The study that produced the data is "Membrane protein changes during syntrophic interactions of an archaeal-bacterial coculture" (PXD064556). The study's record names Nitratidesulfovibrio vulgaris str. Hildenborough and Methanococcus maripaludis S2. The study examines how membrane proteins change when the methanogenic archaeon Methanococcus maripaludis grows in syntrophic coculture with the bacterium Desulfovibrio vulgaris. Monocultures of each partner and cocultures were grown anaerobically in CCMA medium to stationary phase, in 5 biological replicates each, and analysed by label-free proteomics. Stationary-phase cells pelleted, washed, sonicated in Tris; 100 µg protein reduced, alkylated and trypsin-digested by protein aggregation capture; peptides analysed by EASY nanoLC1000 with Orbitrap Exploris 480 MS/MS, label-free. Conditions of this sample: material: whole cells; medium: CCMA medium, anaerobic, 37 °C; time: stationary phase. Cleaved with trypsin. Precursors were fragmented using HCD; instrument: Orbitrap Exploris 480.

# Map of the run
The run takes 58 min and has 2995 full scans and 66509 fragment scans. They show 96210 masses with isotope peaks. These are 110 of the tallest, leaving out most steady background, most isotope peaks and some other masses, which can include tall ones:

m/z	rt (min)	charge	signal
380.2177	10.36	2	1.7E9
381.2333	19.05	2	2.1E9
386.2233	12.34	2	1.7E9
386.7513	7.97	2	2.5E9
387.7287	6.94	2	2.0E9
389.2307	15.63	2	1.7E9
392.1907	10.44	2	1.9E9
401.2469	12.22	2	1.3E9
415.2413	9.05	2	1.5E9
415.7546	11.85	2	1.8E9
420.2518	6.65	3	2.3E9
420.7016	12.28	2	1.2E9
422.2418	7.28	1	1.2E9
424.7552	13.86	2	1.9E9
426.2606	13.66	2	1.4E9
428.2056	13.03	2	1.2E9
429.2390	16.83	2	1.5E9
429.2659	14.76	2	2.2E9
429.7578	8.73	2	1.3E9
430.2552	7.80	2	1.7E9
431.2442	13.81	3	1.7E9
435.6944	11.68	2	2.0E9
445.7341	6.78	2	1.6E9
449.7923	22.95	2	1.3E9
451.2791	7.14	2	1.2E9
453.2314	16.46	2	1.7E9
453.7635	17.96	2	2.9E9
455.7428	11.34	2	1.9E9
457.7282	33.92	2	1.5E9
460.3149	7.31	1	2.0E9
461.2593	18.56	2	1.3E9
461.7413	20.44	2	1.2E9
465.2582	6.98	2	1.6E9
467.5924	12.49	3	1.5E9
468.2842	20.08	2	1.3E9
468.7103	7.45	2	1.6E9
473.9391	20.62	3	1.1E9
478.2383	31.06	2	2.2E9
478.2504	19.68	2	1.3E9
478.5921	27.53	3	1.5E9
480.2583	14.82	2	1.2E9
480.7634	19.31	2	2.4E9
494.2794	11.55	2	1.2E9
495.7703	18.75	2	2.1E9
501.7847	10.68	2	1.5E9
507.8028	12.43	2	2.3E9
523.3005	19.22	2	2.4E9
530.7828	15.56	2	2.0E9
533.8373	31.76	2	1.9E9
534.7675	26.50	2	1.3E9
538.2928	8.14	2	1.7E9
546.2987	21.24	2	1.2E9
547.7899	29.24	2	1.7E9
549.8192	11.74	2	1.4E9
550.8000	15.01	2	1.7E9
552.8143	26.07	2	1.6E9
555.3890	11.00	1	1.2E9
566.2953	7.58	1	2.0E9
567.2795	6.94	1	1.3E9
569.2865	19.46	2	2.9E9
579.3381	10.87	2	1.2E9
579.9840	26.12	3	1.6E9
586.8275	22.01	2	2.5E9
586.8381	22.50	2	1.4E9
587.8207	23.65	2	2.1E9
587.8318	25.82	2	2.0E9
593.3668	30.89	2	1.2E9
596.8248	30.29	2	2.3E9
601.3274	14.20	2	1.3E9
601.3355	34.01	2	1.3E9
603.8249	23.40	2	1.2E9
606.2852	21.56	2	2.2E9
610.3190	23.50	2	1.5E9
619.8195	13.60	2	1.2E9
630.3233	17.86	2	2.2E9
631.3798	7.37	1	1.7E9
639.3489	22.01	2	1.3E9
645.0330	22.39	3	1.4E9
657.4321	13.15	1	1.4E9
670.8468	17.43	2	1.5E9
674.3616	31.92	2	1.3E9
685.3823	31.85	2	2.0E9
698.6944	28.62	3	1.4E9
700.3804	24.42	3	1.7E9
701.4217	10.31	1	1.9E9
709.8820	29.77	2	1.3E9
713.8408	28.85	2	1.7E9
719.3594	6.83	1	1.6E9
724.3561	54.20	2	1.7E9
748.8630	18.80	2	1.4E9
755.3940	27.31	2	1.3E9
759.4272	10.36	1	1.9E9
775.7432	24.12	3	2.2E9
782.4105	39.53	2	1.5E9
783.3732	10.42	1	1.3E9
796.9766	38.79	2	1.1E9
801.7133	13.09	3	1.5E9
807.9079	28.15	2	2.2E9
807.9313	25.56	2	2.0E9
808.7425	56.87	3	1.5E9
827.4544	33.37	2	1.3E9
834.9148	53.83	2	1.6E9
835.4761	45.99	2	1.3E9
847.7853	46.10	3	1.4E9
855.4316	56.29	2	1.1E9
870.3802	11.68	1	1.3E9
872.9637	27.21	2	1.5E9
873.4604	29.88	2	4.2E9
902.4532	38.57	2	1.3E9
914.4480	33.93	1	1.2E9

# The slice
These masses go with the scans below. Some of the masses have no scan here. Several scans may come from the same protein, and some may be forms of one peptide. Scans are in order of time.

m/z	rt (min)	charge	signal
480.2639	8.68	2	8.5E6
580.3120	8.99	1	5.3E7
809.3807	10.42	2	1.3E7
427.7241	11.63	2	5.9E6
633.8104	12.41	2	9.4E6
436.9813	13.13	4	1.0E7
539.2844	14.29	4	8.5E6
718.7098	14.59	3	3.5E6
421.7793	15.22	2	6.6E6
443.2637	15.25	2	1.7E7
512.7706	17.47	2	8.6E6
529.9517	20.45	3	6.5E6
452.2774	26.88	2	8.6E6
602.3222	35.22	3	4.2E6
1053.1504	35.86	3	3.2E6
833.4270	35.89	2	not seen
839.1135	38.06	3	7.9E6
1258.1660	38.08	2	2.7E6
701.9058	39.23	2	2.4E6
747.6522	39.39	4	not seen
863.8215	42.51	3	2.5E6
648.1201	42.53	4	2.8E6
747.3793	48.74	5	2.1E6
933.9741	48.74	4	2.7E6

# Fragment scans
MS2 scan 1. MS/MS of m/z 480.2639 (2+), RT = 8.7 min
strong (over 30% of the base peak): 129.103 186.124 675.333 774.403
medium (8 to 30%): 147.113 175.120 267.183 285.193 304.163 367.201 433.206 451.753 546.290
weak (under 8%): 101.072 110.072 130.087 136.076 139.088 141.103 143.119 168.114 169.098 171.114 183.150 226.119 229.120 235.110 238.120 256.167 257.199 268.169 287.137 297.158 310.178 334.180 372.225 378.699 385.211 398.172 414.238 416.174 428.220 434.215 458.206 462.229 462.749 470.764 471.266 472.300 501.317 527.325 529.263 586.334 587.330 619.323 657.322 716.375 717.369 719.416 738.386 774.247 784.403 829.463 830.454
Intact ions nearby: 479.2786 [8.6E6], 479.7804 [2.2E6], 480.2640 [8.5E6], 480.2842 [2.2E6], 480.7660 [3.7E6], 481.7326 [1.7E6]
Sequence: GKVEIEER
Match confidence: 99%
Other contenders: nothing close
What each peak is: y6 (774.403); y5 (675.333); b2 (186.124); y4 (546.290); b3 (285.193); y2 (304.163); b3-H2O (267.183); y3 (433.206); y7 2+ (451.753); y1 (175.120); y5-H2O (657.322); b2-NH3 (169.098); b4 (414.238); int VE (229.120); a3 (257.199); b5 (527.325); b3-NH3 (268.169); y2-NH3 (287.137); b2-H2O (168.114); y6-H2O 2+ (378.699); y4-NH3 (529.263)

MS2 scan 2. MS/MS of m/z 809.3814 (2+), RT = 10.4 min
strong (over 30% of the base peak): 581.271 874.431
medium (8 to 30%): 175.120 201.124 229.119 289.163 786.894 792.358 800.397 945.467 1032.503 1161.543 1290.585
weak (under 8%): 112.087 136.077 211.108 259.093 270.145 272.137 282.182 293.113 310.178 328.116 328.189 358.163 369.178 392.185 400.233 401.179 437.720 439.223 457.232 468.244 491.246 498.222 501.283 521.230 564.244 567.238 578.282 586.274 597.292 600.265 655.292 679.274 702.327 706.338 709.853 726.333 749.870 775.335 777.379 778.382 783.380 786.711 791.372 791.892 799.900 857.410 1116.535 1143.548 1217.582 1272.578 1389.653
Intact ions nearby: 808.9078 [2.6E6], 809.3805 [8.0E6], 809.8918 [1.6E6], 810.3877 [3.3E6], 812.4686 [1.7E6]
Sequence: EVVEESAPAQSSEQK
Match confidence: 90%
Other contenders: nothing close
What each peak is: y11 2+ (581.271); y8 (874.431); b2 (229.119); y10 (1032.503); y9 (945.467); a2 (201.124); y12 (1290.585); y11 (1161.543); y5 (578.282); int VEE (358.163); b3-H2O (310.178); y13 (1389.653); b3 (328.189); int EE (259.093); b4 (457.232); y6 (706.338); y4 (491.246); y8 2+ (437.720); y7 (777.379); y11-H2O (1143.548); b2-H2O (211.108); b5 (586.274); int PAQSSE (600.265); b4-H2O (439.223); y8-NH3 (857.410); b6-H2O (655.292); y12-H2O (1272.578); b7-H2O (726.333)

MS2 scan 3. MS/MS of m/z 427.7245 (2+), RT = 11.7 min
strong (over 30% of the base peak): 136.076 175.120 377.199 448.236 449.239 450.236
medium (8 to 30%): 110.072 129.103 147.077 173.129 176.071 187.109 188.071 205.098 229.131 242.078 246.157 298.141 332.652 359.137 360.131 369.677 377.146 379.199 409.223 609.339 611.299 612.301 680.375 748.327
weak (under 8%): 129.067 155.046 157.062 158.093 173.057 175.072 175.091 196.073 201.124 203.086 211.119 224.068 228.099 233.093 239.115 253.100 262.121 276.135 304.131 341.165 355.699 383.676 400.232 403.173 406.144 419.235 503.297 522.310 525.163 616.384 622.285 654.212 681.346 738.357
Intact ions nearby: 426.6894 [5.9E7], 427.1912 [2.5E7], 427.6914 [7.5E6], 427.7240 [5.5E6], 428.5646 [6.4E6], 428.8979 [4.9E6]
Sequence: SSASLYAR
Match confidence: 99%
Other contenders: nothing close
What each peak is: Y immonium (136.076); y1 (175.120); y5 (609.339); y6 (680.375); y2 (246.157); y3 (409.223); y2-NH3 (229.131); a2 (147.077); y4 (522.310); b2 (175.072); b3-H2O (228.099); b2-H2O (157.062); y1-NH3 (158.093)

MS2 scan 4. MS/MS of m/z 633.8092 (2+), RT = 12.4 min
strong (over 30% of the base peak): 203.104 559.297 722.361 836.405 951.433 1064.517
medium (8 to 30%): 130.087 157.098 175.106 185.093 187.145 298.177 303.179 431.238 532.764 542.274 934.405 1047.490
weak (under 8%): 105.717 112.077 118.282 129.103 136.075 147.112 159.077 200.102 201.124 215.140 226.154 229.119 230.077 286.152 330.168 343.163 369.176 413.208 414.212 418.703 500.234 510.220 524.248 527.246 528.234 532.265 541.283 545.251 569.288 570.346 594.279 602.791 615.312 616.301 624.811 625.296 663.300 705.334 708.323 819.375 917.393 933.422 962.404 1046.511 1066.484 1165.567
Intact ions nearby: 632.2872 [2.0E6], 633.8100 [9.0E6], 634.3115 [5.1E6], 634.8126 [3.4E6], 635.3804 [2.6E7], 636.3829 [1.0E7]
Sequence: TTLDNYQQQR
Match confidence: 99%
Other contenders: nothing close
What each peak is: y7 (951.433); y8 (1064.517); y6 (836.405); y4 (559.297); y5 (722.361); b2 (203.104); a2 (175.106); y3 (431.238); b2-H2O (185.093); b3-H2O (298.177); y7-NH3 (934.405); y2 (303.179); int TL-CO (187.145); y8 2+ (532.764); y4-NH3 (542.274); y8-NH3 (1047.490); int LDN (343.163); int LD (229.119); y6-NH3 (819.375); y8-NH3 2+ (524.248); y3-NH3 (414.212); b5-NH3 (528.234); y9 (1165.567); int TL (215.140); parent-H2O 2+ (624.811); parent-NH3 2+ (625.296); int TLD (330.168); b6 (708.323); y5-NH3 (705.334); int LD-CO (201.124); y2-NH3 (286.152); b4-H2O (413.208); y8-H2O (1046.511); Y immonium (136.075); y7-H2O (933.422); b5-H2O (527.246); y4-H2O (541.283); y6 2+ (418.703); int DN (230.077)

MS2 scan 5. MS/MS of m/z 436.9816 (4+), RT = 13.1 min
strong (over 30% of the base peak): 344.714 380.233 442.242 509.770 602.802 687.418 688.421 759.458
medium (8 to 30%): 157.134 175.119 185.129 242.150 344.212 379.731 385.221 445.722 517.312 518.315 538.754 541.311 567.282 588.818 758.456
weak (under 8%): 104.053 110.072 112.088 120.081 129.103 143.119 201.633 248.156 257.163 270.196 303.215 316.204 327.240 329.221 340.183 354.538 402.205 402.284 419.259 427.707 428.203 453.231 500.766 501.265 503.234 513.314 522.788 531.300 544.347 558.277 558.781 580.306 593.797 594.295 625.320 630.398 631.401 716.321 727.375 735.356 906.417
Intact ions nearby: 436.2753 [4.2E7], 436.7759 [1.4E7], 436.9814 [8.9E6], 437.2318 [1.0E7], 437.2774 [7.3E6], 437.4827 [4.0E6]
Sequence: RIDGVADLRDESDRK
Match confidence: 99%
Other contenders: nothing close
What each peak is: y10 2+ (602.802); b4 (442.242); y8 2+ (509.770); y9 2+ (567.282); b5 (541.311); b3 (385.221); y8 3+ (340.183); a5 (513.314); y1-H2O (129.103); y2 (303.215); b7 (727.375); y10-H2O 2+ (593.797); y8-H2O 2+ isotope (501.265); y10 3+ (402.205); y9-H2O 2+ isotope (558.781); y8-H2O 2+ (500.766); y9-H2O 2+ (558.277); b2 (270.196); R-NH3 immonium (112.088); y7 2+ (453.231)
Looks chimeric with: IAGLDVKR, 2+, precursor 436.27. Ions: y1 (175.119); b2 (185.129); b3 (242.150); y3 (402.284); y4 (517.312); y5 (630.398); y6 (687.418); y7 (758.456)

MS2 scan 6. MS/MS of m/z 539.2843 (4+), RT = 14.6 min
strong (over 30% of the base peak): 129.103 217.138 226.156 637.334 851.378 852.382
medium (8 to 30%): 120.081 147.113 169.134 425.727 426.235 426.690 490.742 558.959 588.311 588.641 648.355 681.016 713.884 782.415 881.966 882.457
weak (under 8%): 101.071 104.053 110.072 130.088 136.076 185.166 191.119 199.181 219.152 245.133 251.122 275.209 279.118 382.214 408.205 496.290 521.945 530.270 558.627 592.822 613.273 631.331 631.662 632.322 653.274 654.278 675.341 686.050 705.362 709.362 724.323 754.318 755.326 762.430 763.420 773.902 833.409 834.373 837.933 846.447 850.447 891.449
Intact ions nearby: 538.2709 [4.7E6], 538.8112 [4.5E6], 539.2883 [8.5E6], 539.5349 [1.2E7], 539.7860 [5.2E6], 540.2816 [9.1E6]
Sequence: IMFAQHELGNAYNRPHKK
Match confidence: 99%
Other contenders: nothing close
What each peak is: y1-H2O (129.103); y16 3+ (637.334); a2 (217.138); y13 2+ (782.415); y17 3+ (681.016); y15 3+ isotope (588.641); y12 2+ (713.884); F immonium (120.081); y15 3+ (588.311); y1 (147.113); y15 2+ (881.966); H immonium (110.072); Q immonium (101.071); b2 (245.133); y10 2+ (592.822); y13 3+ (521.945); M immonium (104.053); y14 2+ (846.447); y1-NH3 (130.088); y14-NH3 2+ (837.933); Y immonium (136.076); y2 (275.209); y13-NH3 2+ (773.902)

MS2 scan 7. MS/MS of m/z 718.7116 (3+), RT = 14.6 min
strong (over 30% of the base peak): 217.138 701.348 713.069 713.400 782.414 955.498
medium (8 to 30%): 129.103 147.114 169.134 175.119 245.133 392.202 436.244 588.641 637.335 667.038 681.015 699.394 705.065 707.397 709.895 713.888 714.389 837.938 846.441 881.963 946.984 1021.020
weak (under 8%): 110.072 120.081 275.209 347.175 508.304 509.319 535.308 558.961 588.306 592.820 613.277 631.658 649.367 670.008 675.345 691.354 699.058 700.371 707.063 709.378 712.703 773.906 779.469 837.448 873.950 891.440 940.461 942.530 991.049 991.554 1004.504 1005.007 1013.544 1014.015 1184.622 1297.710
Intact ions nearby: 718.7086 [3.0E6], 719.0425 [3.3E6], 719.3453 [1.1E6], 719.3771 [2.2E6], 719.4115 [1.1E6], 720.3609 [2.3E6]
Same neutral mass as scan 6, at another charge and at about the same time. Shared peaks include that scan's y10 2+, y12 2+, y13 2+, y14 2+, y15 2+, y15 3+, y16 3+ and y17 3+.
Sequence: IMFAQHELGNAYNRPHKK
Match confidence: 99%
Other contenders: nothing close
What each peak is: y16 2+ (955.498); a2 (217.138); y13 2+ (782.414); y15 2+ (881.963); y16 3+ (637.335); b2 (245.133); y17 2+ (1021.020); y17 3+ (681.015); y1-H2O (129.103); y12 2+ isotope (714.389); y12 2+ (713.888); y14 2+ (846.441); y16-NH3 2+ (946.984); y1 (147.114); y14-NH3 2+ (837.938); b3 (392.202); y15 3+ isotope (588.641); F immonium (120.081); y10 (1184.622); b17 2+ isotope (1005.007); y11 2+ (649.367); y15 3+ (588.306); y10 2+ (592.820); y14-H2O 2+ (837.448); y2 (275.209); b16 2+ (940.461); y13-NH3 2+ (773.906); y11 (1297.710); y4 (509.319); int FAQ (347.175); b17 2+ (1004.504); y7 (942.530); y6 (779.469); H immonium (110.072); parent-H2O 3+ (712.703)

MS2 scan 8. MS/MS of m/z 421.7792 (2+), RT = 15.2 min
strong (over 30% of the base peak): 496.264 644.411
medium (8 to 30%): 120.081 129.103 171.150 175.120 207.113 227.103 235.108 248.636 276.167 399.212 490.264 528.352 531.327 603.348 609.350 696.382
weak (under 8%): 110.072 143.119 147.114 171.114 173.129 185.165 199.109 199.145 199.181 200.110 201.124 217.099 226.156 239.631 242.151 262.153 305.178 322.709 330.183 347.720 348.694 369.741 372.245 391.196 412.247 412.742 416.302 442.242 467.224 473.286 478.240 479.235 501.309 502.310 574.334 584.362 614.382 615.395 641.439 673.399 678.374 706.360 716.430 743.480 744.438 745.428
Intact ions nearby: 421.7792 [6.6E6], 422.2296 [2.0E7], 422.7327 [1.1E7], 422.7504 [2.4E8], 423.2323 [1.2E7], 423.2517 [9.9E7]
Sequence: VVIDLKR
Match confidence: 98%
Other contenders: nothing close
What each peak is: y5 (644.411); a2 (171.150); y4 (531.327); y1 (175.120); b2 (199.145); y6 (743.480); y3 (416.302); y6 2+ (372.245); y5 2+ (322.709)
Looks chimeric with: FSLPHSR, 2+, precursor 422.23. Ions: b2 (235.108); y2 (262.153); y3 (399.212); y4 (496.264); y5 (609.350); y6 (696.382)

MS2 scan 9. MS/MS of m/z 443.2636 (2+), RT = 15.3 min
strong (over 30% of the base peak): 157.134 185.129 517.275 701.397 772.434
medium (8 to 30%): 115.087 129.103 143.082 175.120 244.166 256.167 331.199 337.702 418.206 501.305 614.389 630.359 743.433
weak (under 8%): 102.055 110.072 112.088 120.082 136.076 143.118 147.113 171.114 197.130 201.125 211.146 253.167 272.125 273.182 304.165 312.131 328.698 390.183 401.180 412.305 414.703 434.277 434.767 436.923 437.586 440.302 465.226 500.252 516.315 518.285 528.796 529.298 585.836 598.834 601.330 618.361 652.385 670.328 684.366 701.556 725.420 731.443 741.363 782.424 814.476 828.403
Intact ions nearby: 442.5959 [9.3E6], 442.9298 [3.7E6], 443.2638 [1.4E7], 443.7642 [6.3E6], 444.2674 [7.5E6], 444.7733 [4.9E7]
Sequence: IAALVNER
Match confidence: 99%
Other contenders: nothing close
What each peak is: y6 (701.397); y7 (772.434); b2 (185.129); a2 (157.134); y4 (517.275); y5 (630.359); b3 (256.167); int AA (143.082); y1 (175.120); int AA-CO (115.087); y3 (418.206); E immonium (102.055); y3-NH3 (401.180); y4-NH3 (500.252); R-NH3 immonium (112.088); y2 (304.165); y6-NH3 (684.366)

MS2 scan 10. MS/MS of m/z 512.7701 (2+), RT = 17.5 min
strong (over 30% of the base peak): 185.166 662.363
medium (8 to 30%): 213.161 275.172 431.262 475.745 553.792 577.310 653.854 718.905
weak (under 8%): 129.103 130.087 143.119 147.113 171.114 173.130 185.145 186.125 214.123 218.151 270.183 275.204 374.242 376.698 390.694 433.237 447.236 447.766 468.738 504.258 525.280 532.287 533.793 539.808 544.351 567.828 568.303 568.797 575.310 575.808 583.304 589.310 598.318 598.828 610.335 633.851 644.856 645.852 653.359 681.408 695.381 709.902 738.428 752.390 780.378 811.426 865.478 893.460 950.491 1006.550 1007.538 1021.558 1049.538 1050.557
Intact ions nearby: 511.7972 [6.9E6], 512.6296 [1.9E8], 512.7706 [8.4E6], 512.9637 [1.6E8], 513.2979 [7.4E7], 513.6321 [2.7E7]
Sequence: none found
Seems to contain ions of: VLGLSGDRGHLGVGAK, 3+, precursor 512.63. Ions: y1 (147.113); b2 (213.161); y2 (218.151); b3 (270.183); y3 (275.172); y4 (374.242); y5 (431.262); y7 (681.408); y8 (738.428)

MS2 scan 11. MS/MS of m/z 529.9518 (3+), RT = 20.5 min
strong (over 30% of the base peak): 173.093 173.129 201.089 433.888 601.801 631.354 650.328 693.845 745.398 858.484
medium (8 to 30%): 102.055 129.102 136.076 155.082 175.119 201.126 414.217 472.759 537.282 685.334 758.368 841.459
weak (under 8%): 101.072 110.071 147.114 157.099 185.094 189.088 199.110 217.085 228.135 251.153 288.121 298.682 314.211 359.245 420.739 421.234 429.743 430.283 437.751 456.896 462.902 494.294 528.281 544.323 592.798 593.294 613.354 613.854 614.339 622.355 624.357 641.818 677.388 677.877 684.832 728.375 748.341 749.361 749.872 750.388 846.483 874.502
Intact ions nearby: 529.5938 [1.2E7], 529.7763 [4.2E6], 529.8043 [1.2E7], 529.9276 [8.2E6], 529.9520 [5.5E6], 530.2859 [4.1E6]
Sequence: SEQQQISIEKELR
Match confidence: 35%
Other contenders: LKGWEDLGRELDR isolated at M+1 25%
What each peak is, assuming the first: y1 (175.119); E immonium (102.055); y11-NH3 2+ (677.877); a2 (189.088); y7 (874.502); b11-H2O 2+ (641.818); y10-H2O 2+ isotope (613.854); y7 2+ (437.751); y10 2+ (622.355); b2 (217.085); y8 2+ (494.294); y11-H2O 2+ (677.388); y10-H2O 2+ (613.354); Q immonium (101.072)

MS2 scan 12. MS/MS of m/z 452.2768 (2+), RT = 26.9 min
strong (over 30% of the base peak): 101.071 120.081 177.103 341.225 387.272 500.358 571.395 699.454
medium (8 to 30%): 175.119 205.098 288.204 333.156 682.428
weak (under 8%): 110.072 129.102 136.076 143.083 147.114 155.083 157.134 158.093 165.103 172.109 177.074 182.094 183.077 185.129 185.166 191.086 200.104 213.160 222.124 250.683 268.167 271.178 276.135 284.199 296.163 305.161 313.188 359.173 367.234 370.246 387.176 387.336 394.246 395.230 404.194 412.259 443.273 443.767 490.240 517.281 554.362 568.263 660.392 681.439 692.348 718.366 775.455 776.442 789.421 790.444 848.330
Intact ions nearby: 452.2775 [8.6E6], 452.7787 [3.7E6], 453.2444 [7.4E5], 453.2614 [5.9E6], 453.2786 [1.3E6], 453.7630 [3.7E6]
Sequence: GFQAIVIR
Match confidence: 99%
Other contenders: nothing close
What each peak is: y5 (571.395); y6 (699.454); a2 (177.103); y4 (500.358); y3 (387.272); Q immonium (101.071); F immonium (120.081); y6-NH3 (682.428); b2 (205.098); y1 (175.119); y2 (288.204); b3 (333.156); b4 (404.194); y2-NH3 (271.178); parent-H2O 2+ (443.273); int QA (200.104); int IV-CO (185.166); y3-NH3 (370.246); int AI (185.129); int IV (213.160); y4 2+ (250.683); int FQ (276.135); int AI-CO (157.134); int AIV (284.199); int QAI (313.188); parent-NH3 2+ (443.767); y1-NH3 (158.093); a3 (305.161); int QA-CO (172.109); b5 (517.281); int QAIV (412.259)

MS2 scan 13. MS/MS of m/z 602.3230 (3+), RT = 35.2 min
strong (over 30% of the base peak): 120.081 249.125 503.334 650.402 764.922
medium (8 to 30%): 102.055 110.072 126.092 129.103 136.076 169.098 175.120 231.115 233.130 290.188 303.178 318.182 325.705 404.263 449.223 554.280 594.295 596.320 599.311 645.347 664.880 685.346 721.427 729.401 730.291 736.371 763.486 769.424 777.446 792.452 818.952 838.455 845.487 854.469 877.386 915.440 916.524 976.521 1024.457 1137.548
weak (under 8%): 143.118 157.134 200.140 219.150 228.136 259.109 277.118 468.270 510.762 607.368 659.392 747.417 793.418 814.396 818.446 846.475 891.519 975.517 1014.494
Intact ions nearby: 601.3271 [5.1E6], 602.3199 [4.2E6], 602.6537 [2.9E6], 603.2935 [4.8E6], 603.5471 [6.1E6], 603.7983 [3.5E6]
Sequence: EFAEDRFFLFVTKR
Match confidence: 99%
Other contenders: nothing close
What each peak is: F immonium (120.081); y12 2+ (764.922); y5 (650.402); a2 (249.125); y4 (503.334); y1 (175.120); y3 (404.263); b8-H2O (1024.457); y11 2+ (729.401); b7-H2O (877.386); y10 2+ (664.880); y6 (763.486); b9-H2O (1137.548); y5 2+ (325.705); parent-H2O 3+ (596.320); a1 (102.055); y13 2+ (838.455); y9 2+ (607.368); b2 (277.118); b2-H2O (259.109)

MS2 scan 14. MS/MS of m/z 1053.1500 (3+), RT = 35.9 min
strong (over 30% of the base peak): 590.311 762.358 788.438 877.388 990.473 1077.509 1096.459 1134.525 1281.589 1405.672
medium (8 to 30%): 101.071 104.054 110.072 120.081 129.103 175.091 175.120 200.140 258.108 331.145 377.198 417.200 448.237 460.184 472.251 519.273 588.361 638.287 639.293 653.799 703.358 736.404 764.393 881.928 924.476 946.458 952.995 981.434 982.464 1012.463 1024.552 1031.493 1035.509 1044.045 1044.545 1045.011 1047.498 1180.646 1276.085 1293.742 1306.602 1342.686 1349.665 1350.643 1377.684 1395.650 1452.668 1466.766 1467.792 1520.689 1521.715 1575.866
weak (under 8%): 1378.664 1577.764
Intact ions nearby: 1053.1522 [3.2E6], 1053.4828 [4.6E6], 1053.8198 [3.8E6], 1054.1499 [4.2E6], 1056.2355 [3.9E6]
Sequence: MAQEFSMRDPLVDGQGNFGSIDGDAAAAMR
Match confidence: 99%
Other contenders: nothing close
What each peak is: y12 (1134.525); y9 (877.388); y8 (762.358); b12 (1405.672); y10 (990.473); y6 (590.311); b9 (1096.459); y13 (1281.589); y11 (1077.509); b11 (1306.602); y15 (1452.668); Q immonium (101.071); y1 (175.120); b13 (1520.689); y4 (448.237); b8 (981.434); y5 (519.273); b3 (331.145); y3 (377.198); F immonium (120.081); b18 2+ (1012.463); y25 2+ (1276.085); b11 2+ (653.799); b4 (460.184); y14 (1395.650); int QE (258.108); y21 2+ (1031.493); M immonium (104.054); a2 (175.091)

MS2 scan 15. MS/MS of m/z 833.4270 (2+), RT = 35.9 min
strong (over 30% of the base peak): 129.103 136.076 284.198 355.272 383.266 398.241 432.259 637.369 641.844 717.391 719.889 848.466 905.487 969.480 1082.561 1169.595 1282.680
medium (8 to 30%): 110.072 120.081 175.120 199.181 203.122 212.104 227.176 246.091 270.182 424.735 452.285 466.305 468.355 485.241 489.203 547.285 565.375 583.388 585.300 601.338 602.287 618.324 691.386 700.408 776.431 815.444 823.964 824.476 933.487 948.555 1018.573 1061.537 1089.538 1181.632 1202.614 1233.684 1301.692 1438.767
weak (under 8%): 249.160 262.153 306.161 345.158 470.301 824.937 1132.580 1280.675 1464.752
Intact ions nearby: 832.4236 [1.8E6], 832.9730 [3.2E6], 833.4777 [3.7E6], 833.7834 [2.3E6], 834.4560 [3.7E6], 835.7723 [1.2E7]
Sequence: FGLSEAQSQAILDMR
Match confidence: 90%
Other contenders: nothing close
What each peak is: y1 (175.120); F immonium (120.081); y8 (933.487); y9 (1061.537); y2 (306.161); b11 (1132.580)
Looks chimeric with: LLGVLSLHDVADAVSR, 2+, precursor 832.97. Ions: b2 (227.176); y2 (262.153); b3 (284.198); b4 (383.266); y4 (432.259); y5 (547.285); b6 (583.388); y6 (618.324); y7 (717.391); b9 (948.555); y9 (969.480); y10 (1082.561); y11 (1169.595); b12 (1233.684); y12 (1282.680); y14 (1438.767)

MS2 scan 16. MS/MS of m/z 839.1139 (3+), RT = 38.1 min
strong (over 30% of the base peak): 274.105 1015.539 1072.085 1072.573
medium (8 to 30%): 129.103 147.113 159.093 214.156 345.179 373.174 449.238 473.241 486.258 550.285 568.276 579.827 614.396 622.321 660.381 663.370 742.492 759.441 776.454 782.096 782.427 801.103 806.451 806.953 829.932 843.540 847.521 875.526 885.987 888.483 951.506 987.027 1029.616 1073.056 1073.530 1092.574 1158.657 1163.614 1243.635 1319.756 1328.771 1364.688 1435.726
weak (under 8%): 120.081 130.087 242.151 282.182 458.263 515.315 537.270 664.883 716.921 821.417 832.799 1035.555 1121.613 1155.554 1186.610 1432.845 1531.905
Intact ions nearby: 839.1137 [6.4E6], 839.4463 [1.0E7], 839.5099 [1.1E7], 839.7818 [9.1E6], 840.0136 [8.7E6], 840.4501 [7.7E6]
Sequence: TGDVIGAMPVRDDEALVLLTSTNK
Match confidence: 99%
Other contenders: nothing close
What each peak is: y19 2+ (1015.539); y20 2+ (1072.085); b3 (274.105); b4 (373.174); y3-NH3 (345.179); y1-H2O (129.103); y16 2+ (885.987); y7 (776.454); y1 (147.113); y17 2+ (951.506); y5 (550.285); y18 2+ (987.027); y6 (663.370); b5 (486.258); y8 (875.526); y4 (449.238); a5 (458.263); y1-NH3 (130.087); y21 2+ (1121.613)
Looks chimeric with: QIASNAGFEGSIVVER, 2+, precursor 838.94. Ions: b2 (242.151); y7 (759.441); y8 (888.483); y9 (1035.555); y10 (1092.574); y11 (1163.614); y13 (1364.688); y14 (1435.726)

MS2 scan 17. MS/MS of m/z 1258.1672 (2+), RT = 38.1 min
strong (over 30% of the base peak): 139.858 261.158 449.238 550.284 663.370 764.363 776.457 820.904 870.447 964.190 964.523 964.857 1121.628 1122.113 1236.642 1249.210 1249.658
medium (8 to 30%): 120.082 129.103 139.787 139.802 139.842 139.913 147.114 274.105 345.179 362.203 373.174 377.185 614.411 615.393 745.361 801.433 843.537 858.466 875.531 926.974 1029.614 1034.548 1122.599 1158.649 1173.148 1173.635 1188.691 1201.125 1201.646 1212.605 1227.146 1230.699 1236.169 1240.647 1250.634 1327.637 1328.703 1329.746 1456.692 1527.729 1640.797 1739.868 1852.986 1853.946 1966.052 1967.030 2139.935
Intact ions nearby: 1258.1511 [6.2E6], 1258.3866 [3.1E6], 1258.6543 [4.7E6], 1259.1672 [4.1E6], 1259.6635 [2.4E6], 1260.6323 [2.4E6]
Same neutral mass as scan 16, at another charge and at about the same time. The peaks in common include scan 16's b4, y1, y4, y5, y6, y7, y8 and y21 2+.
Sequence: TGDVIGAMPVRDDEALVLLTSTNK
Match confidence: 99%
Other contenders: nothing close
What each peak is: parent-NH3 2+ (1249.658); y5 (550.284); y7 (776.457); y6 (663.370); y4 (449.238); b16 2+ (820.904); b15 2+ (764.363); y21 2+ (1121.628); b17 2+ (870.447); y2 (261.158); y1-H2O (129.103); y3 (362.203); b17 (1739.868); y8 (875.531); b16 (1640.797); b18 2+ (926.974); b13 (1327.637); y11 (1188.691); b19 (1966.052); b4 (373.174); b18 (1852.986); y3-NH3 (345.179); y1 (147.114); b8 (745.361); b15 (1527.729); b3 (274.105); b14 (1456.692); b12 (1212.605)

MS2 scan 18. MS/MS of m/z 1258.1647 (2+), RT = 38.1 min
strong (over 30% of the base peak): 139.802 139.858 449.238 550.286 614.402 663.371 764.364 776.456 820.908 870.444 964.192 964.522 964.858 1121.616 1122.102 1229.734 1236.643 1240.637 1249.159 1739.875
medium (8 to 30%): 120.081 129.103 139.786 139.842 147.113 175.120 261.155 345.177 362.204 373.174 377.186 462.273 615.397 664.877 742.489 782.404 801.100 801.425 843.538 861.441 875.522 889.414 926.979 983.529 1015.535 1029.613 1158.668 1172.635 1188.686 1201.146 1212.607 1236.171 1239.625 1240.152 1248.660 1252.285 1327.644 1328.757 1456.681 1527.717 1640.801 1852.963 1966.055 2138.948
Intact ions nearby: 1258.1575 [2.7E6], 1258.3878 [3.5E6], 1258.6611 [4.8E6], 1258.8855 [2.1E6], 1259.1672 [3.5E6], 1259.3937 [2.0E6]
The same precursor as scan 17 and at about the same time. Recurring here: that scan's y3, y4, y5, y6, y7, y8, y11 and y21 2+.
Sequence: TGDVIGAMPVRDDEALVLLTSTNK
Match confidence: 99%
Other contenders: nothing close
What each peak is: parent-H2O 2+ (1249.159); y5 (550.286); y21 2+ (1121.616); y7 (776.456); y6 (663.371); b17 2+ (870.444); b16 2+ (820.908); y4 (449.238); b15 2+ (764.364); b17 (1739.875); y3 (362.204); y1-H2O (129.103); y2 (261.155); b19 (1966.055); b18 2+ (926.979); b4 (373.174); b13 (1327.644); b18 (1852.963); y8 (875.522); b19 2+ (983.529); y19 2+ (1015.535); b16 (1640.801); b15 (1527.717); y1 (147.113); b12 (1212.607); y11 (1188.686); b14 (1456.681); b17-H2O 2+ (861.441); y3-NH3 (345.177)

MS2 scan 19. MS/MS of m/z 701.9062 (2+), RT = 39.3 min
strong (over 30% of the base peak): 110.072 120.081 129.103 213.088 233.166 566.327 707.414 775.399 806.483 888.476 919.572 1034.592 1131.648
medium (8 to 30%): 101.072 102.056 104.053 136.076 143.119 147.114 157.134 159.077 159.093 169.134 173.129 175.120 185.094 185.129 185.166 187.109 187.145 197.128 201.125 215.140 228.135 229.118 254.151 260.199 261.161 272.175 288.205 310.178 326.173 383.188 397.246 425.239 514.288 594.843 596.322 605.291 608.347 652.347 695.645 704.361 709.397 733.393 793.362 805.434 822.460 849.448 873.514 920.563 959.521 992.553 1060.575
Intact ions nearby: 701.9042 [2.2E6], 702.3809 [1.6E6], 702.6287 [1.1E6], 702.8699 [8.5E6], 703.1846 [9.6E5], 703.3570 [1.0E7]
Sequence: GTIPDIVVNALYK
Match confidence: 99%
Other contenders: nothing close
What each peak is: y10 (1131.648); y10 2+ (566.327); y1-H2O (129.103); y7 (806.483); y6 (707.414); y9 (1034.592); y8 (919.572); int IPD (326.173); Y immonium (136.076); b3-H2O (254.151); int PDIV (425.239); y5 (608.347); y1 (147.114); b2 (159.077); y2 (310.178)

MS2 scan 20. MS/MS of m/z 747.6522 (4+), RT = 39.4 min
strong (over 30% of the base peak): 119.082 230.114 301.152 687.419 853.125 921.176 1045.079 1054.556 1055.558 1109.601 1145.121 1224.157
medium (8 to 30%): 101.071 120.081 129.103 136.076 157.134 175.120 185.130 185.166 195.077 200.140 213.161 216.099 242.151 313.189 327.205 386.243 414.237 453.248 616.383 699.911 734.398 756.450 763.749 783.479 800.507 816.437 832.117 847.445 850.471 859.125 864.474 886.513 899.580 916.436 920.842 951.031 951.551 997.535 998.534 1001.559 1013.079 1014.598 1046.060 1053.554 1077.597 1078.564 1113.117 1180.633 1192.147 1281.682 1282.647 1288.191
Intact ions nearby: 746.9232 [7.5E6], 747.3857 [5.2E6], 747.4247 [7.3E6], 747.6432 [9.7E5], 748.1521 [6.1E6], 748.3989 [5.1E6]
Sequence: unidentified

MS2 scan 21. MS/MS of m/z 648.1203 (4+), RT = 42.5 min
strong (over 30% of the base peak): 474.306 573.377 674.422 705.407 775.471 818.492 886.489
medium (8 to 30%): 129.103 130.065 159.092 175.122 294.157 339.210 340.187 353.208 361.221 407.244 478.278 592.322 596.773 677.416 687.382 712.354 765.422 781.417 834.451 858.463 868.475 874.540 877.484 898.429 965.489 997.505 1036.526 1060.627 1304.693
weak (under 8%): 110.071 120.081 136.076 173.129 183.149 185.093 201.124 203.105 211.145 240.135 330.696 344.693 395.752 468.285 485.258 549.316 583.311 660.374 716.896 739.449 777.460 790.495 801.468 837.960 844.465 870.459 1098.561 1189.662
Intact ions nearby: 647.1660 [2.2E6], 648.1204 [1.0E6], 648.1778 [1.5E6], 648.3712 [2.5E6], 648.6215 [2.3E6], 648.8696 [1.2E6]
Sequence: GVHIANLLPLEKDEWVTTVLSVR
Match confidence: 99%
Other contenders: nothing close
What each peak is: b7 (705.407); y15 2+ (886.489); y4 (474.306); y7 (775.471); b8 (818.492); y6 (674.422); y5 (573.377); b6 (592.322); y3 (361.221); a2 (129.103); W immonium (159.092); b3 (294.157); y8 (874.540); b15 2+ (858.463); b14 2+ (765.422); b4 (407.244); a7 (677.416); y11 (1304.693); y9 (1060.627); y1 (175.122); y15-H2O 2+ (877.484); b7 2+ (353.208); int PLEKDE (712.354); y13 2+ (781.417); b5 (478.278); int PLE (340.187); int VT-CO (173.129); int LP-CO (183.149); int LP (211.145); y10 (1189.662); H immonium (110.071); int VT (201.124); b7-NH3 2+ (344.693); int PLEKD (583.311); int PLEK (468.285); int TT-H2O (185.093); b8-NH3 (801.468); a8 (790.495); y12 2+ (716.896); y14 2+ (837.960); int TT (203.105)

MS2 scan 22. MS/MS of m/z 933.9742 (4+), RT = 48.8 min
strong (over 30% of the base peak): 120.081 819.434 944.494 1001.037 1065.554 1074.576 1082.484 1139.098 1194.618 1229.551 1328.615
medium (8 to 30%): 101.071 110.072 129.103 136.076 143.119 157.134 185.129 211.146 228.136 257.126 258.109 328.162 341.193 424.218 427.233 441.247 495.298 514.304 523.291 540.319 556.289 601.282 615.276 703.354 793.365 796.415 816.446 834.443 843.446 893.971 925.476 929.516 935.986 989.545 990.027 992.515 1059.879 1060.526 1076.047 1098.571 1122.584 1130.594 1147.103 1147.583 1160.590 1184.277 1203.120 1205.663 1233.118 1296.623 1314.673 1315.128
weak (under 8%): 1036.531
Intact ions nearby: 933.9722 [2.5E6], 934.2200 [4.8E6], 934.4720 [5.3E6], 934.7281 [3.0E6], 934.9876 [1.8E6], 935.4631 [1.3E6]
Sequence: GIAGLHTSDDDFVQEFLTTTNHQYLLLFTNHGK
Match confidence: 90%
Other contenders: nothing close
What each peak is: y18-H2O 2+ (1065.554); F immonium (120.081); b12 (1229.551); y16 2+ (944.494); y18 2+ (1074.576); b11 (1082.484); b13 (1328.615); y17 2+ (1001.037); y19 2+ (1139.098); y20-NH3 2+ (1194.618); y6 (703.354); y20 2+ (1203.120); y7 (816.446); y1-H2O (129.103); b15 2+ (793.365); int QE (258.109); y15 2+ (893.971); y5 (556.289); int IA (185.129); y8 (929.516); Q immonium (101.071); H immonium (110.072); a2 (143.119); int VQ (228.136); y19-NH3 2+ (1130.594); y10 (1205.663); int IA-CO (157.134); y3 (341.193); y14 2+ (843.446); b12 2+ (615.276); y16-NH3 2+ (935.986); Y immonium (136.076); b28 3+ (1059.879); y17-NH3 2+ (992.515); y14-H2O 2+ (834.443)

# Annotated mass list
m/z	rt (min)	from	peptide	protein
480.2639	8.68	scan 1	GKVEIEER	gyrA
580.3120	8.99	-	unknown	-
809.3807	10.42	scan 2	EVVEESAPAQSSEQK	gyrA
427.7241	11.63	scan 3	SSASLYAR	gyrA
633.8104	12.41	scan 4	TTLDNYQQQR	gyrA
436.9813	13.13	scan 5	RIDGVADLRDESDRK	gyrA
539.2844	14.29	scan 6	IMFAQHELGNAYNRPHKK	gyrA
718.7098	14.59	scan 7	IMFAQHELGNAYNRPHKK	gyrA
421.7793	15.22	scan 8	VVIDLKR	gyrA
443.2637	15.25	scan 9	IAALVNER	gyrA
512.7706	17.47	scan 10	unknown	-
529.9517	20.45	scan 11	SEQQQISIEKELR (only a guess)	gyrA, if the peptide is right
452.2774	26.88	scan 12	GFQAIVIR	gyrA
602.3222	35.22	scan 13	EFAEDRFFLFVTKR	gyrA
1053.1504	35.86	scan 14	MAQEFSMRDPLVDGQGNFGSIDGDAAAAMR	gyrA
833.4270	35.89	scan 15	FGLSEAQSQAILDMR	gyrA
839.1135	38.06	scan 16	TGDVIGAMPVRDDEALVLLTSTNK	gyrA
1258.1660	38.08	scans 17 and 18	TGDVIGAMPVRDDEALVLLTSTNK	gyrA
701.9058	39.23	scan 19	GTIPDIVVNALYK	gyrA
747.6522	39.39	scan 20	unknown	-
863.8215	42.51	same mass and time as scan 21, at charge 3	GVHIANLLPLEKDEWVTTVLSVR	gyrA
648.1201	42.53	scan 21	GVHIANLLPLEKDEWVTTVLSVR	gyrA
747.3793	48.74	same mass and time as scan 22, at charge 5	GIAGLHTSDDDFVQEFLTTTNHQYLLLFTNHGK	gyrA
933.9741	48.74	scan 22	GIAGLHTSDDDFVQEFLTTTNHQYLLLFTNHGK	gyrA

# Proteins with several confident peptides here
- Scans 1, 2, 3, 4, 5, 6, 7, 8, 9, 12, 13, 14, 15, 16, 17, 18, 19, 21 and 22: 16 peptides of DNA gyrase subunit A (gyrA, Q72G56, Nitratidesulfovibrio vulgaris). These scans cover residues 63-80, 107-136, 259-266, 269-276, 291-313, 317-336, 428-442, 533-542, 547-579, 597-633, 639-646, 764-787 and 827-841 of its 856 residues. Scan 11 may belong here too.